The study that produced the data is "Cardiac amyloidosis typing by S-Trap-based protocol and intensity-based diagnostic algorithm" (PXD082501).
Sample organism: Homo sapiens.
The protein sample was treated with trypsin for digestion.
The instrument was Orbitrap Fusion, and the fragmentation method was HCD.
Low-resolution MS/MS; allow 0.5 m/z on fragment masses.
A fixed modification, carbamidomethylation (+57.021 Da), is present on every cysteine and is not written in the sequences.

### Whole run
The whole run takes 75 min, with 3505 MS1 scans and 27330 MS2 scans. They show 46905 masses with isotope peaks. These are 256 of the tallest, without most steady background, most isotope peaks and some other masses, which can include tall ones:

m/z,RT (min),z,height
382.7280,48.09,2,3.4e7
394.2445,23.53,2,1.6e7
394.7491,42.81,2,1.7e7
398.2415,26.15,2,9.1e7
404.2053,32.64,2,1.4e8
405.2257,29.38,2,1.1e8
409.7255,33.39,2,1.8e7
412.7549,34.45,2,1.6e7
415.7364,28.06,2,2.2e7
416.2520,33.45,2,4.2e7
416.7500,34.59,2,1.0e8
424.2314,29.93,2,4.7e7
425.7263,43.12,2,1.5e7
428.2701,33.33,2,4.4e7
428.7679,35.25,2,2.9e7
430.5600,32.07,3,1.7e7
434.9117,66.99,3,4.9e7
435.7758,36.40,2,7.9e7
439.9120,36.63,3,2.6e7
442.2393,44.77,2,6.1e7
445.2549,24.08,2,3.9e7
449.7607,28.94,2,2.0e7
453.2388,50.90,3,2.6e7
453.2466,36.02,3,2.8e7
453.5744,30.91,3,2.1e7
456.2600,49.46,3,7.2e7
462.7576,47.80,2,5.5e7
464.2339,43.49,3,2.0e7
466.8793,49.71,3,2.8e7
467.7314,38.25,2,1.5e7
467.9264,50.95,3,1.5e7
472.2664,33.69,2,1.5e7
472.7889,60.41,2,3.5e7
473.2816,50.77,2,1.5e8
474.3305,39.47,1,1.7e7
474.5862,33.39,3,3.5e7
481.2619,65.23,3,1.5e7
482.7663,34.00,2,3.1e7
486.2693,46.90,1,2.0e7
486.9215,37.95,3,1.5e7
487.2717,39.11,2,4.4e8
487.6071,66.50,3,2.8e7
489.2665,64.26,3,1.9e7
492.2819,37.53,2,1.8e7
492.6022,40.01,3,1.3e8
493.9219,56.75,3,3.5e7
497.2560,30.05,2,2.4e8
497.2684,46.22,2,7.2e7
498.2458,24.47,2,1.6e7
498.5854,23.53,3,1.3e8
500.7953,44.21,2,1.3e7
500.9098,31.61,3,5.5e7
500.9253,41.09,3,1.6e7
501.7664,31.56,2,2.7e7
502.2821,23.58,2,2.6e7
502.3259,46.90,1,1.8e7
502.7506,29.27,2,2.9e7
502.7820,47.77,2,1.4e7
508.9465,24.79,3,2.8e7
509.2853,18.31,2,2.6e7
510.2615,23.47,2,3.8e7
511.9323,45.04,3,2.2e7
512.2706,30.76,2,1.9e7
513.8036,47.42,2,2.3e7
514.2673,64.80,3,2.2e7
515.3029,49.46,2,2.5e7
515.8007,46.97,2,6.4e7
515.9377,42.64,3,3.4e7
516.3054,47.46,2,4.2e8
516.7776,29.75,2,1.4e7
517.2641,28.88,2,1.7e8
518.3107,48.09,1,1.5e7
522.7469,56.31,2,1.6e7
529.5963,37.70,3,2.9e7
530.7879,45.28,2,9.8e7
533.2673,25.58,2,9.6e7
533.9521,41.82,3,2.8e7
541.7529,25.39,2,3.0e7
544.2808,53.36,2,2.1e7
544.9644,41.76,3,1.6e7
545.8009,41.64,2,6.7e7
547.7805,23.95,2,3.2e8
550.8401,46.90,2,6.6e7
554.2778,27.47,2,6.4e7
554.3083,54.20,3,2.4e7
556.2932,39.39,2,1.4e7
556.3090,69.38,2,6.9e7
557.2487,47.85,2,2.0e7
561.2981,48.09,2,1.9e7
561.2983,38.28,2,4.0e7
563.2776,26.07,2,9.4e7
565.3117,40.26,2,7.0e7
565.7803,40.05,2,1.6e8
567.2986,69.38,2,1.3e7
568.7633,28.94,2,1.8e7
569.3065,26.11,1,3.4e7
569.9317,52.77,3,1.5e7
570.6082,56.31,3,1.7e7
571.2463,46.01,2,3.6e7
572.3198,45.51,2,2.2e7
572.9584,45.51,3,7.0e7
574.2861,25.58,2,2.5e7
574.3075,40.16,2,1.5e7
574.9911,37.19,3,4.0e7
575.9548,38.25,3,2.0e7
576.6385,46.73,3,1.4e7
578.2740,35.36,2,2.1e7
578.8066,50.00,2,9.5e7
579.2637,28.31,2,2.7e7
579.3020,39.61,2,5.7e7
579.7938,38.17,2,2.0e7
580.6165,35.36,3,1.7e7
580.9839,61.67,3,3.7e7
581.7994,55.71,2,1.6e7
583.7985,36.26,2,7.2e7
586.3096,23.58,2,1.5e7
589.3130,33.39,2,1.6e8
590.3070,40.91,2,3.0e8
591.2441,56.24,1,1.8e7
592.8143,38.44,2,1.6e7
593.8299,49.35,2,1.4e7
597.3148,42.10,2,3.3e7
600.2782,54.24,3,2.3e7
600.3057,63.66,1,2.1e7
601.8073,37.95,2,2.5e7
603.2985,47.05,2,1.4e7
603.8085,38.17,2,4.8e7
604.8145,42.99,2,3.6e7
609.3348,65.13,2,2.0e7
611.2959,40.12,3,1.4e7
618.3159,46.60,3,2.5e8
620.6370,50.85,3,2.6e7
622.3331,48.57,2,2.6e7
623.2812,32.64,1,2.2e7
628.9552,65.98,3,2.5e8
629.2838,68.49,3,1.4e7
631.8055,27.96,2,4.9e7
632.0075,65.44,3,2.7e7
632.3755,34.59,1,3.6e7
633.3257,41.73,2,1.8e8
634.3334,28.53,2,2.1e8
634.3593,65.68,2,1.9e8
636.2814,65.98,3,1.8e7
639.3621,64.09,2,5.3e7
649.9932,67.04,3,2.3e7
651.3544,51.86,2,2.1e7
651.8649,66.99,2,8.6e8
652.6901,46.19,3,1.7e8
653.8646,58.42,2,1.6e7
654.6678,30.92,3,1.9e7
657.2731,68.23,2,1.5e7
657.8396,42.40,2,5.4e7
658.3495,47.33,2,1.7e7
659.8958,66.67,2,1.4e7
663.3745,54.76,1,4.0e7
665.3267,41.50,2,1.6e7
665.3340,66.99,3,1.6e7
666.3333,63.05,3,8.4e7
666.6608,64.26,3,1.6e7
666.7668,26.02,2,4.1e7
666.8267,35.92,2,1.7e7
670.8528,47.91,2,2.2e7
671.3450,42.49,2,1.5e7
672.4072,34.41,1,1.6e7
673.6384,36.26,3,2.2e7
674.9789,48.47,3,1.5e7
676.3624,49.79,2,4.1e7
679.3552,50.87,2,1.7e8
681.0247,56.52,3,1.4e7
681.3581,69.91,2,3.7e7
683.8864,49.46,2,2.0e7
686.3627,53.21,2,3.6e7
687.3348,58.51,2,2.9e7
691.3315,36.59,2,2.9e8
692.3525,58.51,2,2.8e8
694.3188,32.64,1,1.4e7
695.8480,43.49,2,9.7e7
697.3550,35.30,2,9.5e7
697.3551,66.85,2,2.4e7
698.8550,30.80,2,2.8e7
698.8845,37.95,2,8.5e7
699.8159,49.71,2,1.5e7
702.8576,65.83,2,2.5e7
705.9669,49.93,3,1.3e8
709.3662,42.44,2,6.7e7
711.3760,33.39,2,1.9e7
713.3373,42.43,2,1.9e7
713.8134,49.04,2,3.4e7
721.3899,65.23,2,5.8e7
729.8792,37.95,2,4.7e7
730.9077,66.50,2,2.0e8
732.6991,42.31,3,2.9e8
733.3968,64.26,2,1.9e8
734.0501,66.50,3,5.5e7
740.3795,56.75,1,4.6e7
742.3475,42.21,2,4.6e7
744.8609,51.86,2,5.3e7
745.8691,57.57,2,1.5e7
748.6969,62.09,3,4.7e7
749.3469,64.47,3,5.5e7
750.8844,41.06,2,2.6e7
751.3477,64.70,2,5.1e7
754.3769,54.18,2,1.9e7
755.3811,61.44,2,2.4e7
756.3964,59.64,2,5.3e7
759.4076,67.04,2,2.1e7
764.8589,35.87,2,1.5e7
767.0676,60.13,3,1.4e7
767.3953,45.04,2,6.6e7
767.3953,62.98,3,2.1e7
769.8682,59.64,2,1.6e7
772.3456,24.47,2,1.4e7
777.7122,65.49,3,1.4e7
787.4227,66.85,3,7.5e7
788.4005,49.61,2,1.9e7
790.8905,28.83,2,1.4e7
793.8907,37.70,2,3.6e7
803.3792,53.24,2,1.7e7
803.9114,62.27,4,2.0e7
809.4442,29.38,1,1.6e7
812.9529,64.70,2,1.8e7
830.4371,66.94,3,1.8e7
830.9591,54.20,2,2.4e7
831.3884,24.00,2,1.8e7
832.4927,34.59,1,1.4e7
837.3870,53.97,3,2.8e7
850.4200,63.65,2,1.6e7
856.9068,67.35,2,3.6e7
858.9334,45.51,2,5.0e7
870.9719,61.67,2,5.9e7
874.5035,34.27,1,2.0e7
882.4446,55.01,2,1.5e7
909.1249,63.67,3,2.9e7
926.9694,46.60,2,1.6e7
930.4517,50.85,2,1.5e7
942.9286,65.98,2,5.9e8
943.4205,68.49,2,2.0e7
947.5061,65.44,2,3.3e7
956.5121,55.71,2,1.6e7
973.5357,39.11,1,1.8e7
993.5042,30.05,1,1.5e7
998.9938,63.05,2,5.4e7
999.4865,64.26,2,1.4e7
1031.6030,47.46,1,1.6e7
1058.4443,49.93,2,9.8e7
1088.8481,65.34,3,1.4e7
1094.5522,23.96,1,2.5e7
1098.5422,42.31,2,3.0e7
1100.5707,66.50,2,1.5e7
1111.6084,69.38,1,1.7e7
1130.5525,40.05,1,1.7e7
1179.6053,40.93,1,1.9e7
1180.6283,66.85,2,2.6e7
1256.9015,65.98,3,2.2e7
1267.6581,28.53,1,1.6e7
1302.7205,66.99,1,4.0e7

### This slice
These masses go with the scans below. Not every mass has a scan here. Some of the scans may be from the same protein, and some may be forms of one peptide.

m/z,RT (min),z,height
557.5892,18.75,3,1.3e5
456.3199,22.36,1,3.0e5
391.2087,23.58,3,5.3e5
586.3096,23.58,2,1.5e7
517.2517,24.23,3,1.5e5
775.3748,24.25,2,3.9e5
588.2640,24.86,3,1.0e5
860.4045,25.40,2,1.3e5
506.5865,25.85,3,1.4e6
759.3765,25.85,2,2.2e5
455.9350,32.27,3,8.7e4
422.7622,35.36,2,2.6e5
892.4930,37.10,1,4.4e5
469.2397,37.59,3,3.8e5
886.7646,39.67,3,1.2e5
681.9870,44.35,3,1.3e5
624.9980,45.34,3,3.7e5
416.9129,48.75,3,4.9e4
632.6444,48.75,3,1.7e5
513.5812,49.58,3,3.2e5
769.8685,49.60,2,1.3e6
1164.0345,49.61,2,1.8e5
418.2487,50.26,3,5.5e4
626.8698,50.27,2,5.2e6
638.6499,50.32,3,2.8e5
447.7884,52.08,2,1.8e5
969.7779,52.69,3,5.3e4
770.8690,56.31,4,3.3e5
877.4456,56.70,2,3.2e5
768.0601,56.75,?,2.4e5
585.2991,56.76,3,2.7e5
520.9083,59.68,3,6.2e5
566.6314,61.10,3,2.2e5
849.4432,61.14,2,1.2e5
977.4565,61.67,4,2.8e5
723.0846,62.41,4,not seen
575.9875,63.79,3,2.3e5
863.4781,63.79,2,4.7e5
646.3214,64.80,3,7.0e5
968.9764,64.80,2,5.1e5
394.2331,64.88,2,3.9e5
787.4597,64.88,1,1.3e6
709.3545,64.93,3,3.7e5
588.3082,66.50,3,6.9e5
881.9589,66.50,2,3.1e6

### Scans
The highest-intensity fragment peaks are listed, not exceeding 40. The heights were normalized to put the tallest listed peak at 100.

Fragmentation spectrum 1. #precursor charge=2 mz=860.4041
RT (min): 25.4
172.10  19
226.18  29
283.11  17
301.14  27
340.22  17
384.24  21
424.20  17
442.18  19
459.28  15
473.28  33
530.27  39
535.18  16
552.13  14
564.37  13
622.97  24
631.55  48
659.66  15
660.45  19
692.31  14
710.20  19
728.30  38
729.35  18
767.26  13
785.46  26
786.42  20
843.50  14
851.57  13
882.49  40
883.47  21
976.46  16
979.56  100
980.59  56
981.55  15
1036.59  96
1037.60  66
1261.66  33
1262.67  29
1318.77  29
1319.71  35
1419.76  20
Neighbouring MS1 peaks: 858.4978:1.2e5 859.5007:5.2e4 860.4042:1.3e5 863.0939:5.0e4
Leading candidate: NGETGPQGPPGPTGPGGDK
Match probability: 0.99
Protein: Collagen alpha-1(III) chain (COL3A1, P02461)
Explained peaks: {"979.56": "y11", "1036.59": "y12", "1037.60": "y12 13C", "980.59": "y11 13C", "631.55": "y14^2+ or y7", "882.49": "y10", "530.27": "y6", "728.30": "y8", "1261.66": "y14", "473.28": "y5", "1318.77": "y15", "1262.67": "y14 13C", "301.14": "b3", "785.46": "y9", "384.24": "b4-H2O", "883.47": "y10 13C", "1419.76": "y16", "172.10": "b2", "442.18": "b5-NH3", "729.35": "y8 13C", "283.11": "b3-H2O", "459.28": "b5", "851.57": "parent-H2O^2+"}

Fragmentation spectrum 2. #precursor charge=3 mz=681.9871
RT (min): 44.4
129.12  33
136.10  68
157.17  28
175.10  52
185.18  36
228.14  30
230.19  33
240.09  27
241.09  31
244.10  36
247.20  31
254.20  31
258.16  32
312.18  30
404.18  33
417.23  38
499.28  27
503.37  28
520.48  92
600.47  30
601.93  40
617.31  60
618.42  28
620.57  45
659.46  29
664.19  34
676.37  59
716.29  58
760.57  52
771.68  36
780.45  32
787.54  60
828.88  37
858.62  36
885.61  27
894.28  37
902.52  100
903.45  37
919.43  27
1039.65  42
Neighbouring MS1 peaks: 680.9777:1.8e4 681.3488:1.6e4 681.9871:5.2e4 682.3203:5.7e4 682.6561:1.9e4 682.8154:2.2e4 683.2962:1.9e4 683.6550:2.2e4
Leading candidate: QELNELDYHDAVNVNDR
Match probability: 0.99
Protein: Alpha-actinin-2 (ACTN2, P35609)
Explained peaks: {"902.52": "y8", "520.48": "y9^2+", "136.10": "imm. Y", "617.31": "y5", "787.54": "y7", "676.37": "parent-H2O^3+", "716.29": "y6 or y12^2+", "175.10": "y1", "1039.65": "y9", "601.93": "y10^2+", "903.45": "y8 13C", "894.28": "y15^2+", "771.68": "b13^2+", "230.19": "a2", "404.18": "y3", "258.16": "b2", "780.45": "y13^2+", "659.46": "y11^2+", "157.17": "y1-H2O", "503.37": "y4 or b8^2+", "618.42": "y5 13C", "240.09": "b2-H2O"}

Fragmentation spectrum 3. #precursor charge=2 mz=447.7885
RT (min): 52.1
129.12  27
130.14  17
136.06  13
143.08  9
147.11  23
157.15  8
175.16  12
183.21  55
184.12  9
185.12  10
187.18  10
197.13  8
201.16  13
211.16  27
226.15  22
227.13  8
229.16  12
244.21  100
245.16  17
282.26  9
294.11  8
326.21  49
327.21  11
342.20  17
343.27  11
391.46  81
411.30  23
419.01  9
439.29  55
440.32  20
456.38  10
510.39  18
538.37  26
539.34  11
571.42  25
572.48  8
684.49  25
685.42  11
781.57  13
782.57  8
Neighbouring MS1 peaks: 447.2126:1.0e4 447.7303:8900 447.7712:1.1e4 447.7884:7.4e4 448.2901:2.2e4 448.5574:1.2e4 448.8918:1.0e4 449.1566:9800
Leading candidate: IPLDLVPK
Match probability: 0.99
Protein: Complement C5 (C5, P01031)
Explained peaks: {"244.21": "y2", "391.46": "y7^2+", "183.21": "a2", "326.21": "y3-NH3", "211.16": "b2", "129.12": "y1-H2O", "684.49": "y6", "571.42": "y5", "411.30": "a4", "147.11": "y1", "226.15": "y2-H2O", "781.57": "y7", "685.42": "y6 13C", "343.27": "y3", "456.38": "y4", "782.57": "y7 13C", "572.48": "y5 13C"}

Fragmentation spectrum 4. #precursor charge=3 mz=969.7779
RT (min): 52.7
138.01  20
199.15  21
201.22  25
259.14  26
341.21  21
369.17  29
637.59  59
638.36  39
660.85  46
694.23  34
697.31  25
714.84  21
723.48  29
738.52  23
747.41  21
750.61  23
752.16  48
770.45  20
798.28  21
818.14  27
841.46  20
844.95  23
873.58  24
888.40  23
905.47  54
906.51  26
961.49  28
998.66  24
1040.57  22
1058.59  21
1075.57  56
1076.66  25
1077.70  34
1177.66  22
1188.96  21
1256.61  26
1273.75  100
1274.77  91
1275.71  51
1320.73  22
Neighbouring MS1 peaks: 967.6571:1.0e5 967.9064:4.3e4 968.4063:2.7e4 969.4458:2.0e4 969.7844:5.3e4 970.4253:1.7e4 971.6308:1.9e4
Leading candidate: unknown

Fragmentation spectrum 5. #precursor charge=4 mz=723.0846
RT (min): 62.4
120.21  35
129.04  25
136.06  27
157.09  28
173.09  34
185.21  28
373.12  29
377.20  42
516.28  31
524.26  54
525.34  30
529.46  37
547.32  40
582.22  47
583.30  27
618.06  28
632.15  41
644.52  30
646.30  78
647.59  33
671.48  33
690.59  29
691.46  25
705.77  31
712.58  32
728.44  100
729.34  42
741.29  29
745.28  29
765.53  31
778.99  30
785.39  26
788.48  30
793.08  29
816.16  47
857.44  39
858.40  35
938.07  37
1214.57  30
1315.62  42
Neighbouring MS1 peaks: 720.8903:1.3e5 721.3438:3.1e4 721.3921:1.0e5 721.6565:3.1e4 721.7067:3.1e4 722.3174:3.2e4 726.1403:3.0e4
Leading candidate: M[Oxidation]GPSSAVPGDSM[Oxidation]QLAITGGNEEGFFTTR
Match probability: 0.90
Protein: Isoform C of Fibulin-1 (FBLN1, P23142-4)
Explained peaks: {"728.44": "y6", "646.30": "b7", "524.26": "y4", "729.34": "y6 13C", "377.20": "y3", "1315.62": "y12", "547.32": "b6", "857.44": "y7", "120.21": "imm. F", "671.48": "y5", "1214.57": "y11", "778.99": "b16-H2O^2+", "741.29": "y14-H2O^2+", "157.09": "y1-H2O"}

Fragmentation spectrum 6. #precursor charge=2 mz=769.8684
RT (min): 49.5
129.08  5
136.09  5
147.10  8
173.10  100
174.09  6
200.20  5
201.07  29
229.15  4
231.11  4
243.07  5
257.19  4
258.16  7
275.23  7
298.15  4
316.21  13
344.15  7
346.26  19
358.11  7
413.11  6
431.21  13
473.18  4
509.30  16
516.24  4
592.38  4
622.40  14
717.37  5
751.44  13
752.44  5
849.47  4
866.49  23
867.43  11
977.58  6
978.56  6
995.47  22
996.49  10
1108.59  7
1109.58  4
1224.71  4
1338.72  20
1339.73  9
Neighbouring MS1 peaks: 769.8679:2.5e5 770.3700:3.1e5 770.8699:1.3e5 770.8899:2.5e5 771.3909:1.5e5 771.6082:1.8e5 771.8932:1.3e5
Leading candidate: SIDDLEDELYAQK
Match probability: 0.99
Protein: Tropomyosin alpha-1 chain (TPM1, P09493)
Explained peaks: {"173.10": "a2", "201.07": "b2", "866.49": "y7", "995.47": "y8", "1338.72": "y11", "346.26": "y3", "509.30": "y4", "622.40": "y5", "751.44": "y6", "431.21": "b4", "316.21": "b3", "867.43": "y7 13C", "996.49": "y8 13C", "1339.73": "y11 13C", "147.10": "y1", "275.23": "y2", "258.16": "y2-NH3", "1108.59": "y9", "977.58": "y8-H2O", "413.11": "b4-H2O", "136.09": "imm. Y", "717.37": "y12-H2O^2+", "129.08": "y1-H2O", "752.44": "y6 13C", "257.19": "y2-H2O", "516.24": "a5", "1109.58": "y9 13C", "298.15": "b3-H2O", "849.47": "y7-NH3"}

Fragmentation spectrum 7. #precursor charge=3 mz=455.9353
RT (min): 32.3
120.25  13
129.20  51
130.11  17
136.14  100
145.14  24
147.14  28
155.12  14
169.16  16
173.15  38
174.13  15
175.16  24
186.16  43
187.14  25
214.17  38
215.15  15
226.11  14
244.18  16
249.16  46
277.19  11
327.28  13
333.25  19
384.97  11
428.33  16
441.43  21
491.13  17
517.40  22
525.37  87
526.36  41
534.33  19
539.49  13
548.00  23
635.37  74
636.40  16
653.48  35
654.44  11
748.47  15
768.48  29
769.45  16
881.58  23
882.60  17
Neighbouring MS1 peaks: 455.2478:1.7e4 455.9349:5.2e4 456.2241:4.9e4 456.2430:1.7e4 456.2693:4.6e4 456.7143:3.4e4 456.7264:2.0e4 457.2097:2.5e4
Leading candidate: TEGPVIRIDLPR
Match probability: 0.98
Protein: XK-related protein 7 (XKR7, Q5GH72)
Explained peaks: {"175.16": "y1", "548.00": "b10^2+", "491.13": "b9^2+ or y8^2+"}

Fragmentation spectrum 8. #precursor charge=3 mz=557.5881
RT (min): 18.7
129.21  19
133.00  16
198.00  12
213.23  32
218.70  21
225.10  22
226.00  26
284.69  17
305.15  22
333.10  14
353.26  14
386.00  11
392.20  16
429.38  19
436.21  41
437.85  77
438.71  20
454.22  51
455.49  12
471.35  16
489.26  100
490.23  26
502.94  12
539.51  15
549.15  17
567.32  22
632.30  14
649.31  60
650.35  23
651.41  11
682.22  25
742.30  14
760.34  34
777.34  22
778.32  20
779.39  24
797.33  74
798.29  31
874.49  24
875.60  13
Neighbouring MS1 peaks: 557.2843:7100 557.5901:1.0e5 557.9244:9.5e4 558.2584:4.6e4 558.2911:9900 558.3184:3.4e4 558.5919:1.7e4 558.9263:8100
Leading candidate: HSQTIDDPQCPSGTK
Match probability: 0.99
Protein: Collagen alpha-1(IV) chain (COL4A1, P02462)
Explained peaks: {"489.26": "y5", "437.85": "y8^2+", "797.33": "b7", "649.31": "y6", "454.22": "b4", "436.21": "b4-H2O", "760.34": "y7-NH3", "798.29": "b7 13C", "490.23": "y5 13C", "682.22": "b6", "874.49": "y8", "650.35": "y6 13C", "567.32": "b5", "305.15": "y3", "225.10": "b2", "777.34": "y7", "392.20": "y4", "471.35": "y5-H2O", "632.30": "y6-NH3", "353.26": "b3", "875.60": "y8 13C", "502.94": "b9-H2O^2+"}

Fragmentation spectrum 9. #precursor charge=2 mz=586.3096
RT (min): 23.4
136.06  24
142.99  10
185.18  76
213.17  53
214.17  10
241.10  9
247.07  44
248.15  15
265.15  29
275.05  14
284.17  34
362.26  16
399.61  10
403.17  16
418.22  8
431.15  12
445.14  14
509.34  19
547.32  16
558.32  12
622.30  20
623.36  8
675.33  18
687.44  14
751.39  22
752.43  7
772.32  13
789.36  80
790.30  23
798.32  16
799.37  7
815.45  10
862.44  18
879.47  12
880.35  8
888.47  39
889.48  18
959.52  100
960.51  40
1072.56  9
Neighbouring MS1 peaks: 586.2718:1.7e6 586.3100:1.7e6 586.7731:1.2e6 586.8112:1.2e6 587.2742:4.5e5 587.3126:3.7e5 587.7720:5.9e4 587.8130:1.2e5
Leading candidate: VLAVNQENER
Match probability: 0.99
Protein: Alpha-actinin-2 (ACTN2, P35609)
Explained peaks: {"959.52": "y8", "789.36": "y6", "185.18": "a2", "213.17": "b2", "960.51": "y8 13C", "888.47": "y7", "284.17": "b3", "790.30": "y6 13C", "675.33": "y5", "889.48": "y7 13C", "547.32": "y4", "772.32": "y6-NH3", "1072.56": "y9", "418.22": "y3"}

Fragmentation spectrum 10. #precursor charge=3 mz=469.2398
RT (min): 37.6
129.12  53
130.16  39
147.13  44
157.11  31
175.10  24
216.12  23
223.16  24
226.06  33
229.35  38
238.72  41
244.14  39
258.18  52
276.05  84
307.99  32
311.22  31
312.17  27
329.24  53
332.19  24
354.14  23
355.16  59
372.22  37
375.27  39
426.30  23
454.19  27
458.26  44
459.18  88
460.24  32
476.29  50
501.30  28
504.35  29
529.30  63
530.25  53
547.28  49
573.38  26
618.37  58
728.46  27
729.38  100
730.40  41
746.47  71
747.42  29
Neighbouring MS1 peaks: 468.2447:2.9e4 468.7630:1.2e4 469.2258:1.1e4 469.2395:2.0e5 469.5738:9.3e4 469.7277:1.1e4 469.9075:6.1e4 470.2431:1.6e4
Leading candidate: QSIM[Oxidation]AIQNEVEK
Match probability: 0.99
Protein: Alpha-actinin-2 (ACTN2, P35609)
Explained peaks: {"276.05": "y2", "746.47": "y6", "529.30": "b5-H2O", "618.37": "y5", "329.24": "b3", "129.12": "y1-H2O", "476.29": "b4", "547.28": "b5", "147.13": "y1", "458.26": "b4-H2O", "375.27": "y3", "311.22": "b3-H2O", "504.35": "y4", "747.42": "y6 13C", "216.12": "b2"}

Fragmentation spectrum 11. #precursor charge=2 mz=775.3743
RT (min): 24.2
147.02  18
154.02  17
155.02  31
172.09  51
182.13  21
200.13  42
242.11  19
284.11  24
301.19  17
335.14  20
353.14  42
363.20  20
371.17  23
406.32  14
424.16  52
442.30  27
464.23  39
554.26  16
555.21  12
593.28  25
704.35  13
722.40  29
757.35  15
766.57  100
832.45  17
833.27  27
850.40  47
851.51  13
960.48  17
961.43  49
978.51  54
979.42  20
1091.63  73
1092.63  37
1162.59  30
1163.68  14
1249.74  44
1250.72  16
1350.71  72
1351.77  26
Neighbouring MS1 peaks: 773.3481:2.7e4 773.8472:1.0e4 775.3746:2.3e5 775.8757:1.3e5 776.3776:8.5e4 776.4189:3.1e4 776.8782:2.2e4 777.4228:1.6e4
Leading candidate: QATSALQQEETSEK
Match probability: 0.99
Protein: Myomesin-1 (MYOM1, P52179)
Explained peaks: {"766.57": "parent-H2O^2+", "1091.63": "y9", "1350.71": "y12", "978.51": "y8", "172.09": "a2", "961.43": "y8-NH3", "850.40": "y7", "1249.74": "y11", "200.13": "b2", "464.23": "y4", "1092.63": "y9 13C", "1162.59": "y10", "722.40": "y6", "442.30": "b5-NH3", "1351.77": "y12 13C", "593.28": "y5", "284.11": "b3-NH3", "371.17": "b4-NH3", "182.13": "b2-H2O", "979.42": "y8 13C", "363.20": "y3", "147.02": "y1", "301.19": "b3", "960.48": "y8-H2O", "832.45": "y7-H2O", "1250.72": "y11 13C", "554.26": "b6-H2O", "1163.68": "y10 13C", "851.51": "y7 13C", "704.35": "y6-H2O"}

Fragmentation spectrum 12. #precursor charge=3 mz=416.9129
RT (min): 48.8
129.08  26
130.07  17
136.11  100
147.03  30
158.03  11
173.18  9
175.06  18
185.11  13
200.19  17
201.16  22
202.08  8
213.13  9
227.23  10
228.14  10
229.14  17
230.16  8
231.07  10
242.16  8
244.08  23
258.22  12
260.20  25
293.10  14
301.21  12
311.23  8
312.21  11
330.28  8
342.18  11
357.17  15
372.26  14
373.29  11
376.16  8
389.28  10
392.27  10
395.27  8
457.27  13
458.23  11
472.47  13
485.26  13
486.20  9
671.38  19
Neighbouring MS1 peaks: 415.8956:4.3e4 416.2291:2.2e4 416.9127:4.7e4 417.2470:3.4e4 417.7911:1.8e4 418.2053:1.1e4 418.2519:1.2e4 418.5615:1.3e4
Leading candidate: KDAGIYEVILK
Match probability: 0.99
Protein: Myomesin-1 (MYOM1, P52179)
Explained peaks: {"136.11": "imm. Y", "147.03": "y1", "129.08": "y1-H2O", "260.20": "y2", "244.08": "b2", "372.26": "b4", "472.47": "y4", "485.26": "b5", "301.21": "y5^2+", "389.28": "b7^2+", "242.16": "y2-H2O"}

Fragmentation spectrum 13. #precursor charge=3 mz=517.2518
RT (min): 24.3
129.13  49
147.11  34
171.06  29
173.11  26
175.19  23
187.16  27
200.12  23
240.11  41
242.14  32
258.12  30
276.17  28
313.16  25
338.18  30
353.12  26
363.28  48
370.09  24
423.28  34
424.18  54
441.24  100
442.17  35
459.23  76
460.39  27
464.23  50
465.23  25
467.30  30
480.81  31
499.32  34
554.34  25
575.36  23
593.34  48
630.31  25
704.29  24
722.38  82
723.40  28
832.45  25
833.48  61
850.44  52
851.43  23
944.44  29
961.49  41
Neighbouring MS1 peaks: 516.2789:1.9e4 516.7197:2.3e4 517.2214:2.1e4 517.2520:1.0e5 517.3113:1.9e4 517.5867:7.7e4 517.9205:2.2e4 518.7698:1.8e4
Same neutral mass as scan 11, at another charge and at about the same time. The peaks in common include that scan's b2, y1, y3, y4, y5, y6 and y7.
Leading candidate: QATSALQQEETSEK
Match probability: 0.99
Protein: Myomesin-1 (MYOM1, P52179)
Explained peaks: {"441.24": "b5-H2O", "722.38": "y6", "459.23": "b5", "850.44": "y7", "464.23": "y4", "129.13": "y1-H2O", "363.28": "y3", "593.34": "y5", "442.17": "b5-H2O 13C", "147.11": "y1", "258.12": "y2-H2O", "276.17": "y2", "723.40": "y6 13C", "460.39": "b5 13C", "832.45": "y7-H2O", "554.34": "b6-H2O", "704.29": "y6-H2O", "575.36": "y5-H2O", "200.12": "b2", "851.43": "y7 13C"}

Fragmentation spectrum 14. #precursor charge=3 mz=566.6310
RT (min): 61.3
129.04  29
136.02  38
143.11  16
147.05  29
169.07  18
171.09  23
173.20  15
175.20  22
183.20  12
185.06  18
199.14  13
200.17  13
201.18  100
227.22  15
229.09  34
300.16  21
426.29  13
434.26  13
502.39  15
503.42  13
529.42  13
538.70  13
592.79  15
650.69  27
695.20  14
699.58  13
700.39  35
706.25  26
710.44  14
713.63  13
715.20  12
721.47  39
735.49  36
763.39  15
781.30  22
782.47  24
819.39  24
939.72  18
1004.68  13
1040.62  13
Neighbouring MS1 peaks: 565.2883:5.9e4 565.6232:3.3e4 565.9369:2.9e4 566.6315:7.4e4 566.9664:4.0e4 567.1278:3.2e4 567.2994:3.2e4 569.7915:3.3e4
Leading candidate: DLAVDSASPVYQAVIK with a sodium ion in place of a proton (+21.982 Da) (unlocalised)
Match probability: 0.90
Protein: LIM domain-binding protein 3 (LDB3, O75112)
Explained peaks: {"201.18": "a2", "721.47": "y6", "136.02": "imm. Y", "735.49": "y14^2+", "229.09": "b2", "147.05": "y1", "129.04": "y1-H2O", "650.69": "y12^2+", "781.30": "b8", "300.16": "b3", "1004.68": "y9", "538.70": "y10^2+", "529.42": "y10-H2O^2+"}

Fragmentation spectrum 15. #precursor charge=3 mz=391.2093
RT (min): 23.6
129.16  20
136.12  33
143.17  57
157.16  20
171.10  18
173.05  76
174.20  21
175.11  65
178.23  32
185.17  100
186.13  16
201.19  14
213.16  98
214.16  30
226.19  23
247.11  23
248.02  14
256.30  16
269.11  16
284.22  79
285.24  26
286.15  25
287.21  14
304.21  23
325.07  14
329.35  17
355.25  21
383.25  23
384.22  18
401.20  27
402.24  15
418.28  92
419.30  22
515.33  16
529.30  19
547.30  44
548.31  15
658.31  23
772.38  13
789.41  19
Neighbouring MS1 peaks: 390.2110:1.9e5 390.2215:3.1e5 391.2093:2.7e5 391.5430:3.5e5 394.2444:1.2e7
Same neutral mass as scan 9, at another charge and at about the same time. Recurring here: that scan's b2, b3, y3, y4 and y6.
Leading candidate: VLAVNQENER
Match probability: 0.99
Protein: Alpha-actinin-2 (ACTN2, P35609)
Explained peaks: {"185.17": "a2", "213.16": "b2", "418.28": "y3", "284.22": "b3", "175.11": "y1", "547.30": "y4", "401.20": "y3-NH3", "304.21": "y2", "658.31": "y5-NH3", "383.25": "b4", "419.30": "y3 13C", "355.25": "a4", "157.16": "y1-H2O", "529.30": "y4-H2O", "789.41": "y6", "329.35": "y5-H2O^2+", "256.30": "a3", "548.31": "y4 13C", "772.38": "y6-NH3"}

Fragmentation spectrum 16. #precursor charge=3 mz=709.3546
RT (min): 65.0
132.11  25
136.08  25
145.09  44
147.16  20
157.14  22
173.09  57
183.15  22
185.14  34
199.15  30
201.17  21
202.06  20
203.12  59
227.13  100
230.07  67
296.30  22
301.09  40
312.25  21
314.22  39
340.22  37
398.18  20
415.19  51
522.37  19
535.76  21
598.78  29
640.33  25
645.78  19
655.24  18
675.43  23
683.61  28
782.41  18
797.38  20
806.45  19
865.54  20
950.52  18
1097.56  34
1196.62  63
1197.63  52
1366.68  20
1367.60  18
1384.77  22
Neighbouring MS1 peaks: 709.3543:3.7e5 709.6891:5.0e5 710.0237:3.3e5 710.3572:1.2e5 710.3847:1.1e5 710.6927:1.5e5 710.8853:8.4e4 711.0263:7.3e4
Leading candidate: NDANPETHAFVTSPEIVTAL
Match probability: 0.99
Protein: Aconitate hydratase, mitochondrial (ACO2, Q99798)
Explained peaks: {"230.07": "b2", "1196.62": "b11", "203.12": "y2", "1197.63": "b11 13C", "415.19": "b4", "301.09": "b3", "185.14": "y2-H2O", "1097.56": "b10", "598.78": "b11^2+", "132.11": "y1", "640.33": "b12-H2O^2+", "1384.77": "y13", "398.18": "b4-NH3", "1366.68": "b13-H2O or y13-H2O", "950.52": "b9"}

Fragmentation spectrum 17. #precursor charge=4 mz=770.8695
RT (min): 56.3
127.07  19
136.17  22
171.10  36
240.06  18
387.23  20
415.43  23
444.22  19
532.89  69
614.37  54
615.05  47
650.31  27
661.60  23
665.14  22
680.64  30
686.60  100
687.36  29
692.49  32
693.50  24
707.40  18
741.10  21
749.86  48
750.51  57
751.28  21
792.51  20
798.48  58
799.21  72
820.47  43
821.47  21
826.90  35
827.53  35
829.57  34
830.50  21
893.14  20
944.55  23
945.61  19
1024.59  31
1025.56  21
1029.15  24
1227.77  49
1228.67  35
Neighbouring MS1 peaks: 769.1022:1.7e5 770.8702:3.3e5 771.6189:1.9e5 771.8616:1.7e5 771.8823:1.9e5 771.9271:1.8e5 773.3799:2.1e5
Leading candidate: GFP[Oxidation]GPP[Oxidation]GPDGLP[Oxidation]GSM[Oxidation]GPP[Oxidation]GTPSVDHGFLVTR
Match probability: 0.30
Protein: Collagen alpha-1(IV) chain (COL4A1, P02462), if the peptide is right
Explained peaks: {"686.60": "y20^3+", "532.89": "y15^3+", "798.48": "y15^2+", "614.37": "y11^2+ or a7", "1227.77": "y11", "826.90": "y16^2+", "1228.67": "y11 13C", "829.57": "y7", "692.49": "y6", "1024.59": "b11", "1029.15": "y20^2+", "415.43": "y7^2+", "944.55": "y8", "665.14": "y12^2+", "830.50": "y7 13C", "1025.56": "b11 13C", "444.22": "a5"}

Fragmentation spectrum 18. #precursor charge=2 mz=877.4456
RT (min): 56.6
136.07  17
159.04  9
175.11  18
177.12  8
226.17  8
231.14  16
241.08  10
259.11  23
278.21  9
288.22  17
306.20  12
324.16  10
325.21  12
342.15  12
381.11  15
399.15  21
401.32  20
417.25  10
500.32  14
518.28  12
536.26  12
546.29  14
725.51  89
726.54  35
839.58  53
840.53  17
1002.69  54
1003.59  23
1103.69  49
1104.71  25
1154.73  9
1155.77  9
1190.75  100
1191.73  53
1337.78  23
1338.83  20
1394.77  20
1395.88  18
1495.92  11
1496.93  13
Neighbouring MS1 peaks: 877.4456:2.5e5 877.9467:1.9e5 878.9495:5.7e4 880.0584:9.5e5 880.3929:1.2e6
Leading candidate: EETGFSTYNPQVIIR
Match probability: 0.99
Protein: Laminin subunit alpha-2 (LAMA2, P24043)
Explained peaks: {"1190.75": "y10", "725.51": "y6", "1002.69": "y8", "839.58": "y7", "1191.73": "y10 13C", "1103.69": "y9", "726.54": "y6 13C", "1104.71": "y9 13C", "1337.78": "y11", "1003.59": "y8 13C", "259.11": "b2", "399.15": "b4-H2O", "401.32": "y3", "1338.83": "y11 13C", "1394.77": "y12", "175.11": "y1", "1395.88": "y12 13C", "288.22": "y2", "136.07": "imm. Y", "840.53": "y7 13C", "231.14": "a2", "546.29": "b5-H2O", "500.32": "y4", "536.26": "a5", "342.15": "b3-H2O", "1495.92": "y13", "417.25": "b4", "241.08": "b2-H2O"}

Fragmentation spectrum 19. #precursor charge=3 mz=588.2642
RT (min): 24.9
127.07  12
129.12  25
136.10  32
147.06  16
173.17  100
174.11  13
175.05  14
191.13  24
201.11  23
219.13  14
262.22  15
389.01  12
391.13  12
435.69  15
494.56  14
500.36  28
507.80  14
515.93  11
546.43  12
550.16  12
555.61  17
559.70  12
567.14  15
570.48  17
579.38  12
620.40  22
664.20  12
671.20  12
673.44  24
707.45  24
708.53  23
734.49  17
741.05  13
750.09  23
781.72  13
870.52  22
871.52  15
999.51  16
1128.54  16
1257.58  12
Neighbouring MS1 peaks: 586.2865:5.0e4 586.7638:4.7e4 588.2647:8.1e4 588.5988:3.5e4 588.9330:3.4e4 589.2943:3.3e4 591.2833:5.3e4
Leading candidate: SLM[Oxidation]ASEEEYSTKEDK
Match probability: 0.99
Protein: a variant or close relative of Tropomyosin alpha-1 chain (TPM1, P09493)
Explained peaks: {"173.17": "a2", "136.10": "imm. Y", "500.36": "y8^2+", "129.12": "y1-H2O", "707.45": "y6", "201.11": "b2", "870.52": "y7", "620.40": "y5", "147.06": "y1", "1128.54": "y9", "999.51": "y8", "871.52": "y7 13C", "262.22": "y2", "435.69": "y7^2+", "781.72": "y13^2+", "559.70": "y14^3+", "391.13": "y3", "1257.58": "y10"}

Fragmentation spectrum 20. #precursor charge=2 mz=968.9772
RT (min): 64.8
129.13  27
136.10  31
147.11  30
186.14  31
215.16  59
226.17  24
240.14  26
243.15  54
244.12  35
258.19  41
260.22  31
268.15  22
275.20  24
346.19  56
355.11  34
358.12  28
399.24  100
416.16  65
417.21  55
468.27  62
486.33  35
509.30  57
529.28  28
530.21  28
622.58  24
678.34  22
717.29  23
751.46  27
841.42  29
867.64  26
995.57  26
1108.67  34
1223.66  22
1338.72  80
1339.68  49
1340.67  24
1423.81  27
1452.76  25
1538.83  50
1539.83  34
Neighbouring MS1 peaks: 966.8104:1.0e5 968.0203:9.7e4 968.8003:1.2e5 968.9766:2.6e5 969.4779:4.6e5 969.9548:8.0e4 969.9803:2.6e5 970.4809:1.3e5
Against scan 6, this peptide measures about 398.22 Da heavier. Shared peaks include scan 6's y2, y3, y4, y5, y6, y8, y9 and y11.
Leading candidate: LEK[Formyl]SIDDLEDELYAQK
Match probability: 0.90
Protein: Tropomyosin alpha-1 chain (TPM1, P09493)
Explained peaks: {"399.24": "b3", "1338.72": "y11", "468.27": "b4-H2O", "215.16": "a2", "509.30": "y4", "346.19": "y3", "243.15": "b2", "1538.83": "y13", "1339.68": "y11 13C", "258.19": "y2-NH3", "486.33": "b4", "1539.83": "y13 13C", "1108.67": "y9", "136.10": "imm. Y", "147.11": "y1", "751.46": "y6", "129.13": "y1-H2O", "995.57": "y8", "622.58": "y5", "226.17": "b2-NH3", "275.20": "y2", "717.29": "y12-H2O^2+", "1223.66": "y10"}

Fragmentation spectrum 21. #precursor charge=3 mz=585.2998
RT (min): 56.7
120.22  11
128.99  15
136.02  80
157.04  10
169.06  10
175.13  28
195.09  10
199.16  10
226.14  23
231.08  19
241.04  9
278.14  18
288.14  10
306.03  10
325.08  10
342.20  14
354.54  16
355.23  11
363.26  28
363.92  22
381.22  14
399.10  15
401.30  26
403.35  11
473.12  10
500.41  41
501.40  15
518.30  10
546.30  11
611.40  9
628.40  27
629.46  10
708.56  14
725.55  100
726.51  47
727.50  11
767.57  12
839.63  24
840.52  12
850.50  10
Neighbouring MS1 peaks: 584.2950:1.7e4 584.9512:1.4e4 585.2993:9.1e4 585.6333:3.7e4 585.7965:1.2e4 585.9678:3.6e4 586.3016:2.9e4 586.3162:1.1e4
The same neutral mass as scan 18, in a different charge state and at about the same time. Recurring here: scan 18's y1, y2, y3, y4, y6 and y7.
Leading candidate: EETGFSTYNPQVIIR
Match probability: 0.99
Protein: Laminin subunit alpha-2 (LAMA2, P24043)
Explained peaks: {"725.55": "y6", "136.02": "imm. Y", "726.51": "y6 13C", "500.41": "y4", "363.26": "y6^2+", "175.13": "y1", "628.40": "y5", "401.30": "y3", "839.63": "y7", "231.08": "a2", "399.10": "b4-H2O", "501.40": "y4 13C", "342.20": "b3-H2O", "840.52": "y7 13C", "120.22": "imm. F", "546.30": "b5-H2O", "629.46": "y5 13C", "288.14": "y2", "611.40": "y5-NH3"}

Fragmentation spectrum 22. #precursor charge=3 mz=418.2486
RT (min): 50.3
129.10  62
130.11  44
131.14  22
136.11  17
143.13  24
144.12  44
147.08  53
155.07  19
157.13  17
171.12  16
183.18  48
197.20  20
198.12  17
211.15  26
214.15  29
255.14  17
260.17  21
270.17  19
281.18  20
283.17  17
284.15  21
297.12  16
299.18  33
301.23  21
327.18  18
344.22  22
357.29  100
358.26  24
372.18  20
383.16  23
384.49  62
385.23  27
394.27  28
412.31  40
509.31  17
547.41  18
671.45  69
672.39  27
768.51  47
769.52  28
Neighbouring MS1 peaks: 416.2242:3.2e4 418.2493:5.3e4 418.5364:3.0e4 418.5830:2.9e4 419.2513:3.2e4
Leading candidate: ASGVGLPGGSLPIK
Match probability: 0.99
Protein: LIM domain-binding protein 3 (LDB3, O75112)
Explained peaks: {"357.29": "y3", "671.45": "y7", "129.10": "y1-H2O", "384.49": "y8^2+", "147.08": "y1", "768.51": "y8", "412.31": "parent-H2O^3+", "769.52": "y8 13C", "672.39": "y7 13C", "358.26": "y3 13C", "344.22": "a5", "260.17": "y2", "372.18": "b5", "297.12": "b4-H2O"}

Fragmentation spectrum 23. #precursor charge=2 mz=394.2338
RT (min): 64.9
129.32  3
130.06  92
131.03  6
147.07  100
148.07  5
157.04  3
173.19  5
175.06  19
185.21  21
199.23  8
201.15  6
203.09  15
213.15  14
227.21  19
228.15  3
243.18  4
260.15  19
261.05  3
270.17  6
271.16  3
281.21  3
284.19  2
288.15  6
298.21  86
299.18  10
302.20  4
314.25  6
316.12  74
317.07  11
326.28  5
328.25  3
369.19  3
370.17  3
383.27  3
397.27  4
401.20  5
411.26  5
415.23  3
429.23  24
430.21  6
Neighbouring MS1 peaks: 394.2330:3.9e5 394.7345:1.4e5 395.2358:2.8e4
Leading candidate: EADIVIK
Match probability: 0.90
Protein: RNA polymerase II-associated protein 3 (RPAP3, Q9H6T3)
Explained peaks: {"147.07": "y1", "130.06": "y1-NH3", "298.21": "b3-H2O", "316.12": "b3", "429.23": "b4", "260.15": "y2", "288.15": "a3", "201.15": "b2", "430.21": "b4 13C", "411.26": "b4-H2O", "173.19": "a2", "243.18": "y2-NH3"}

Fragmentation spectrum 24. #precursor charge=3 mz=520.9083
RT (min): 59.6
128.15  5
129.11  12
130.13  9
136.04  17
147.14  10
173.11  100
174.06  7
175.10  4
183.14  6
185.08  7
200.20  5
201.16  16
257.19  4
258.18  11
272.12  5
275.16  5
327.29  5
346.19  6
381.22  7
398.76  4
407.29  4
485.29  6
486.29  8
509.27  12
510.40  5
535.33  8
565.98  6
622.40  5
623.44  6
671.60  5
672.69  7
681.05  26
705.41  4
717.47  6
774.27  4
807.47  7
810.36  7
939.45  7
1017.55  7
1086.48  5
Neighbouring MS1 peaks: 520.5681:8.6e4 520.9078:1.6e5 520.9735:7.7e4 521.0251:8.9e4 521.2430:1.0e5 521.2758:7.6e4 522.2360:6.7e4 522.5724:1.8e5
Relative to scan 6, this peptide measures about 21.98 Da heavier. The peaks in common include that scan's b2, y1, y2, y3, y4 and y5. Moved by the same mass: scan 6's y8 to 1017.55.
Leading candidate: SIDDLEDELYAQK and a sodium ion in place of a proton (+21.982 Da), position not fixed by the fragments
Match probability: 0.90
Protein: Tropomyosin alpha-1 chain (TPM1, P09493)
Explained peaks: {"173.11": "a2", "681.05": "y11^2+", "136.04": "imm. Y", "201.16": "b2", "129.11": "y1-H2O", "509.27": "y4", "258.18": "y2-NH3", "147.14": "y1", "1017.55": "y8", "939.45": "b8", "623.44": "y10^2+", "183.14": "b2-H2O", "565.98": "y9^2+", "346.19": "y3", "622.40": "y5", "275.16": "y2", "510.40": "y4 13C", "257.19": "y2-H2O"}

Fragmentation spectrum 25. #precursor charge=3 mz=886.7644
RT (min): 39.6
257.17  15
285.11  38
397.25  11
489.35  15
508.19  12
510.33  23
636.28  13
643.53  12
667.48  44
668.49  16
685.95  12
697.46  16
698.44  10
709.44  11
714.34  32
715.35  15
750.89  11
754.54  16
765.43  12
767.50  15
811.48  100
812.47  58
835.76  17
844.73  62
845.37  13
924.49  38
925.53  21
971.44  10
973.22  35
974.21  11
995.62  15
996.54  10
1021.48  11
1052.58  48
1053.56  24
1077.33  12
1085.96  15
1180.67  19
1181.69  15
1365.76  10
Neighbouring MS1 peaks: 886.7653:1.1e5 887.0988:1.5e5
Leading candidate: GFP[Oxidation]GNPGAP[Oxidation]GSPGPAGQQGAIGSP[Oxidation]GPAGPR
Match probability: 0.25
Not ruled out: GFPGNP[Oxidation]GAP[Oxidation]GSPGPAGQQGAIGSP[Oxidation]GPAGPR (0.10)
Too few site-determining ions to place the modification firmly.
Protein: Collagen alpha-1(III) chain (COL3A1, P02461), if the peptide is right
Explained peaks for the leading candidate: {"811.48": "y9", "844.73": "y19^2+", "812.47": "y9 13C", "1052.58": "y12", "667.48": "y7", "924.49": "y10 or b21^2+", "973.22": "y22^2+", "714.34": "b8", "1053.56": "y12 13C", "1180.67": "y13", "754.54": "y8", "697.46": "b8-NH3", "668.49": "y7 13C", "767.50": "y17^2+", "715.35": "b8 13C", "1085.96": "y25^2+", "1181.69": "y13 13C", "489.35": "b5", "995.62": "y11", "971.44": "b11", "1365.76": "y15"}

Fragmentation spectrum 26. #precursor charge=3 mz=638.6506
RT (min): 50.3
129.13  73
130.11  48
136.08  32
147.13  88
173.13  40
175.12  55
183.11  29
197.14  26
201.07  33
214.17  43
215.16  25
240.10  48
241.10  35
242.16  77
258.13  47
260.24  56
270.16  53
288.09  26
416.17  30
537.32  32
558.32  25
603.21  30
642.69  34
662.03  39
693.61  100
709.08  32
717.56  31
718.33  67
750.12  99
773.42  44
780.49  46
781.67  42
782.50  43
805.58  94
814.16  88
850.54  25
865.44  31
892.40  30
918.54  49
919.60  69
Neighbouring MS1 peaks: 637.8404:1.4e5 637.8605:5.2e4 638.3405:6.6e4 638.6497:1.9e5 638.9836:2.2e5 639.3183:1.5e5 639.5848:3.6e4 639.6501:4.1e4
Leading candidate: unknown

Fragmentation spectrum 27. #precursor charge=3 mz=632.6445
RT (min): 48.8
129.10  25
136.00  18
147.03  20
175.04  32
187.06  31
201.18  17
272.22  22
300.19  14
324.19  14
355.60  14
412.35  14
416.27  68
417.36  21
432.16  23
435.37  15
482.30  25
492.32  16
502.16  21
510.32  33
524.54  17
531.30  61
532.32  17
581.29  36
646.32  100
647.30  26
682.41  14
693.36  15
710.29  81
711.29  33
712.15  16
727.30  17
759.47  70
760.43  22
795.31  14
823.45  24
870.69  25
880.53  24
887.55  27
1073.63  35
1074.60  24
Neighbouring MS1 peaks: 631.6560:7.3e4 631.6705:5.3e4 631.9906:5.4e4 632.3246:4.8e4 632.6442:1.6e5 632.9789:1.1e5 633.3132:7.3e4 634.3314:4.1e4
Leading candidate: HADSVAELGEQIDS[Formyl]LQR
Match probability: 0.90
Protein: Myosin-4 (MYH4, Q9Y623)
Explained peaks: {"646.32": "y5", "710.29": "b7", "759.47": "y6", "416.27": "y3", "531.30": "y4", "581.29": "b6", "1073.63": "y9", "711.29": "b7 13C", "510.32": "b5", "175.04": "y1", "887.55": "y7", "647.30": "y5 13C", "482.30": "a5", "823.45": "b8", "1074.60": "y9 13C", "760.43": "y6 13C", "417.36": "y3 13C", "532.32": "y4 13C", "492.32": "b5-H2O", "324.19": "b3", "355.60": "b7^2+", "412.35": "b8^2+"}

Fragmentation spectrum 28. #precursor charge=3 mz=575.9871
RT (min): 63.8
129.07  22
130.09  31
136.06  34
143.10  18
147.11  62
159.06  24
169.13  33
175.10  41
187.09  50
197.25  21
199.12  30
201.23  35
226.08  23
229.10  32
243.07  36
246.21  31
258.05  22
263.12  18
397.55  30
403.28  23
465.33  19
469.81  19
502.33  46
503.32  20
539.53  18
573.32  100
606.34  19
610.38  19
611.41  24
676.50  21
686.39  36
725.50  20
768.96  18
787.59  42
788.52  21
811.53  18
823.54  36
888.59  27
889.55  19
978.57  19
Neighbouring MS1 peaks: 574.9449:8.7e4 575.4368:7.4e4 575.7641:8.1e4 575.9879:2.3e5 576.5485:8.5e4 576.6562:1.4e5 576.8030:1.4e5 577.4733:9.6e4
Leading candidate: IDPVN[Deamidated]GQITTIAVLDR
Match probability: 0.85
Not ruled out: IDPVNGQ[Deamidated]ITTIAVLDR (0.05)
Too few site-determining ions to place the modification firmly.
Protein: Cadherin-2 (CDH2, P19022)
Explained peaks for the leading candidate: {"573.32": "y5", "502.33": "y4", "787.59": "y7", "175.10": "y1", "686.39": "y6", "201.23": "a2", "229.10": "b2", "888.59": "y8", "403.28": "y3", "788.52": "y7 13C", "725.50": "b7", "503.32": "y4 13C", "889.55": "y8 13C"}

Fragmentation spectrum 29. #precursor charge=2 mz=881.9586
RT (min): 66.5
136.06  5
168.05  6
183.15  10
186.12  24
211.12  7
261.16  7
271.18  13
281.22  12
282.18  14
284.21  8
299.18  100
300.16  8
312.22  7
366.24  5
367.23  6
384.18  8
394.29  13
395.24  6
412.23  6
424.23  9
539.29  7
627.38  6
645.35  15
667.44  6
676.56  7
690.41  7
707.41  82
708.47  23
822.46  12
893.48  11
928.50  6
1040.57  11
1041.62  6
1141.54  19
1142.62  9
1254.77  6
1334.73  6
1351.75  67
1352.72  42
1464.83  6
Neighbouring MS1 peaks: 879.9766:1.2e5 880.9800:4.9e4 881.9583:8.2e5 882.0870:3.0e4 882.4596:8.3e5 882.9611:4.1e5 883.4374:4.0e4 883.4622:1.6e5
Leading candidate: QGLLPLTFADPADYNK
Match probability: 0.99
Protein: Aconitate hydratase, mitochondrial (ACO2, Q99798)
Explained peaks: {"299.18": "b3", "707.41": "y6", "1351.75": "y12", "1352.72": "y12 13C", "186.12": "b2", "708.47": "y6 13C", "1141.54": "y10", "282.18": "b3-NH3", "394.29": "b4-H2O", "271.18": "a3", "822.46": "y7", "281.22": "b3-H2O", "893.48": "y8", "1040.57": "y9", "424.23": "y3", "1142.62": "y10 13C", "384.18": "a4", "690.41": "y6-NH3", "261.16": "y2", "676.56": "y12^2+", "539.29": "y4", "1254.77": "y11", "1334.73": "y12-NH3", "412.23": "b4", "1041.62": "y9 13C", "1464.83": "y13", "667.44": "y12-H2O^2+", "168.05": "b2-H2O", "136.06": "imm. Y"}

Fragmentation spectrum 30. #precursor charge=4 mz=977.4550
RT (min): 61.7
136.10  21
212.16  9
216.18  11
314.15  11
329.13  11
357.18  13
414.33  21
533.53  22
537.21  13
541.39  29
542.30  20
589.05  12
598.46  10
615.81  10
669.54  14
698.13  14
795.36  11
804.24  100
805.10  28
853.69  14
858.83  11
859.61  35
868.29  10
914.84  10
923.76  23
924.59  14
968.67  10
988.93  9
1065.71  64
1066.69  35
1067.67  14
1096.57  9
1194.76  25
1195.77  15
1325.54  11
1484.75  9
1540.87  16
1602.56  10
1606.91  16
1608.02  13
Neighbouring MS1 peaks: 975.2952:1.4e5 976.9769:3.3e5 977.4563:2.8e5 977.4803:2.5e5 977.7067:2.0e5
Leading candidate: YDEEGGGEEDQDYDLSQLQQPDTVEPDAIKPVGIR via the M+1 peak
Match probability: 0.45
Not ruled out: YDEEGGGEEDQDYDLSQLQQ[Deamidated]PDTVEPDAIKPVGIR (0.20); YDEEGGGEEDQDYDLSQLQ[Deamidated]QPDTVEPDAIKPVGIR (0.10); YDEEGGGEEDQDYDLSQ[Deamidated]LQQPDTVEPDAIKPVGIR (0.05)
Protein: Cadherin-2 (CDH2, P19022)
Explained peaks for the leading candidate: {"804.24": "y15^2+", "1065.71": "y10", "1066.69": "y10 13C", "541.39": "y5", "1194.76": "y11", "533.53": "y10^2+", "136.10": "imm. Y", "1606.91": "y15", "1195.77": "y11 13C", "669.54": "y6", "853.69": "y8", "698.13": "y13^2+", "537.21": "b4", "1608.02": "y15 13C", "868.29": "y16^2+", "1602.56": "b14", "968.67": "y9", "988.93": "y18^2+", "1096.57": "y20^2+"}

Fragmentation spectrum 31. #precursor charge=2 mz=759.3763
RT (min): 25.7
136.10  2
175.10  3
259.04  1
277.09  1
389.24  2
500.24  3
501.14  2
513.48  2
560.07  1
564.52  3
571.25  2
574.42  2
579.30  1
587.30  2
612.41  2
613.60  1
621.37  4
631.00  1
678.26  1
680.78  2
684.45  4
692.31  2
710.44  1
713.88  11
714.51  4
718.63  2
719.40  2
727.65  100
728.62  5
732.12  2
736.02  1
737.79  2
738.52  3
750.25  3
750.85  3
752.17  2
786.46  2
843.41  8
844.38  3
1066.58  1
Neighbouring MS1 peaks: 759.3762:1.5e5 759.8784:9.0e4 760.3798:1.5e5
Leading candidate: M[Oxidation]ELERPGGNEITR
Match probability: 0.90
Protein: Fibrinogen alpha chain (FGA, P02671)
Explained peaks: {"843.41": "y8", "621.37": "y11^2+", "750.25": "parent-H2O^2+", "175.10": "y1", "844.38": "y8 13C"}

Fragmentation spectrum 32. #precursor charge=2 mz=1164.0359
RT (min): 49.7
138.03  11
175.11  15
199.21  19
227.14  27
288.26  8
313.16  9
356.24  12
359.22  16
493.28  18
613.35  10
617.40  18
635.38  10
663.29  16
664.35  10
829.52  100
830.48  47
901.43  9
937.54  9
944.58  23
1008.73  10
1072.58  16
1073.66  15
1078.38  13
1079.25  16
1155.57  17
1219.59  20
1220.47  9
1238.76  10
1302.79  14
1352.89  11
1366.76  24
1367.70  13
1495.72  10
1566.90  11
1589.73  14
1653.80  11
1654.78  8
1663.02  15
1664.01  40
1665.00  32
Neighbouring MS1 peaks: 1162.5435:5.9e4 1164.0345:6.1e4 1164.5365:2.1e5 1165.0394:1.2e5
Leading candidate: ILAQM[Oxidation]TGTEFM[Oxidation]QDPDEEALR
Match probability: 0.99
Protein: LIM domain-binding protein 3 (LDB3, O75112)
Explained peaks: {"829.52": "y7", "830.48": "y7 13C", "227.14": "b2", "1366.76": "y11 or b12-NH3", "944.58": "y8 or b9-NH3", "1219.59": "y10", "199.21": "a2", "617.40": "y5", "359.22": "y3", "1072.58": "y9", "175.11": "y1", "1653.80": "y14", "1495.72": "y12", "1220.47": "y10 13C", "1654.78": "y14 13C", "288.26": "y2"}

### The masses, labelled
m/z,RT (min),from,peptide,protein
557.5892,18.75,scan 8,HSQTIDDPQCPSGTK,COL4A1
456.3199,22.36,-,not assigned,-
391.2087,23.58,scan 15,VLAVNQENER,ACTN2
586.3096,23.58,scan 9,VLAVNQENER,ACTN2
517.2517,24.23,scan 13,QATSALQQEETSEK,MYOM1
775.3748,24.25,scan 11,QATSALQQEETSEK,MYOM1
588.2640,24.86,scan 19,SLM[Oxidation]ASEEEYSTKEDK,a variant or close relative of TPM1
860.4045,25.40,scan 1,NGETGPQGPPGPTGPGGDK,COL3A1
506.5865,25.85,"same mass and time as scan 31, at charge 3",M[Oxidation]ELERPGGNEITR,FGA
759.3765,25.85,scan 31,M[Oxidation]ELERPGGNEITR,FGA
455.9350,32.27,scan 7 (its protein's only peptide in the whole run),TEGPVIRIDLPR,XKR7 (rests on one peptide)
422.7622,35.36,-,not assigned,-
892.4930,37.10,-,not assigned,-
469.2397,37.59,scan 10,QSIM[Oxidation]AIQNEVEK,ACTN2
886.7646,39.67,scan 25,GFP[Oxidation]GNPGAP[Oxidation]GSPGPAGQQGAIGSP[Oxidation]GPAGPR (only a guess),"COL3A1, if the peptide is right"
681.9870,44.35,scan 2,QELNELDYHDAVNVNDR,ACTN2
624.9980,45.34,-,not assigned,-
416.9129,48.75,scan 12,KDAGIYEVILK,MYOM1
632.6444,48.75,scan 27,HADSVAELGEQIDS[Formyl]LQR,MYH4
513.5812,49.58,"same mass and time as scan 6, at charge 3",SIDDLEDELYAQK,TPM1
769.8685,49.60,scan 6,SIDDLEDELYAQK,TPM1
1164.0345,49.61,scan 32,ILAQM[Oxidation]TGTEFM[Oxidation]QDPDEEALR,LDB3
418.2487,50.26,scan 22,ASGVGLPGGSLPIK,LDB3
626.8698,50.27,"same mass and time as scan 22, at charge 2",ASGVGLPGGSLPIK,LDB3
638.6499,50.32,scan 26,not assigned,-
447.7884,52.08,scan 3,IPLDLVPK,C5
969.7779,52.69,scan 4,not assigned,-
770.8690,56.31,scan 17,GFP[Oxidation]GPP[Oxidation]GPDGLP[Oxidation]GSM[Oxidation]GPP[Oxidation]GTPSVDHGFLVTR (only a guess),"COL4A1, if the peptide is right"
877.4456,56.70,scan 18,EETGFSTYNPQVIIR,LAMA2
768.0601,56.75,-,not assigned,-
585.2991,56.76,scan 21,EETGFSTYNPQVIIR,LAMA2
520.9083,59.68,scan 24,SIDDLEDELYAQK + a sodium ion in place of a proton (+21.982 Da) (site open),TPM1
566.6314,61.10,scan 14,DLAVDSASPVYQAVIK with a sodium ion in place of a proton (+21.982 Da); the site is not settled,LDB3
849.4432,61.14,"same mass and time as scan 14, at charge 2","DLAVDSASPVYQAVIK and a sodium ion in place of a proton (+21.982 Da), position not fixed by the fragments",LDB3
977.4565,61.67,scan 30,YDEEGGGEEDQDYDLSQLQQPDTVEPDAIKPVGIR via the M+1 peak (modification uncertain),CDH2
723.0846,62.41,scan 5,M[Oxidation]GPSSAVPGDSM[Oxidation]QLAITGGNEEGFFTTR,FBLN1
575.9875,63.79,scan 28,IDPVN[Deamidated]GQITTIAVLDR (site uncertain),CDH2
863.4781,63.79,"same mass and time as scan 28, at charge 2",IDPVN[Deamidated]GQITTIAVLDR (site uncertain),CDH2
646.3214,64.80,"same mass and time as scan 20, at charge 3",LEK[Formyl]SIDDLEDELYAQK,TPM1
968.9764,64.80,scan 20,LEK[Formyl]SIDDLEDELYAQK,TPM1
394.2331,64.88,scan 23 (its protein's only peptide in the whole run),EADIVIK,RPAP3 (rests on one peptide)
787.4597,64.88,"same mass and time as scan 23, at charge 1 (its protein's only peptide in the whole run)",EADIVIK,RPAP3 (rests on one peptide)
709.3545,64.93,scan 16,NDANPETHAFVTSPEIVTAL,ACO2
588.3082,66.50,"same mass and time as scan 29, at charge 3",QGLLPLTFADPADYNK,ACO2
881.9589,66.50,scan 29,QGLLPLTFADPADYNK,ACO2

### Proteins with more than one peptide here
- Scans 2, 9, 10 and 15: 3 peptides of Alpha-actinin-2 (ACTN2, P35609). These scans cover residues 272-281, 466-482 and 573-584 of its 894 residues.
- Scans 6, 19, 20 and 24: 3 peptides of Tropomyosin alpha-1 chain (TPM1, P09493) or of its close relatives.
- Scans 11, 12 and 13: 2 peptides of Myomesin-1 (MYOM1, P52179). These scans cover residues 225-238 and 1421-1431 of its 1685 residues.
- Scans 14, 22 and 32: 3 peptides of LIM domain-binding protein 3 (LDB3, O75112). These scans cover residues 222-251 and 277-296 of its 727 residues.
- Scans 16 and 29: 2 peptides of Aconitate hydratase, mitochondrial (ACO2, Q99798). These scans cover residues 480-499 and 702-717 of its 780 residues.
- Scans 28 and 30: 2 peptides of Cadherin-2 (CDH2, P19022). These scans cover residues 546-561 and 773-807 of its 906 residues.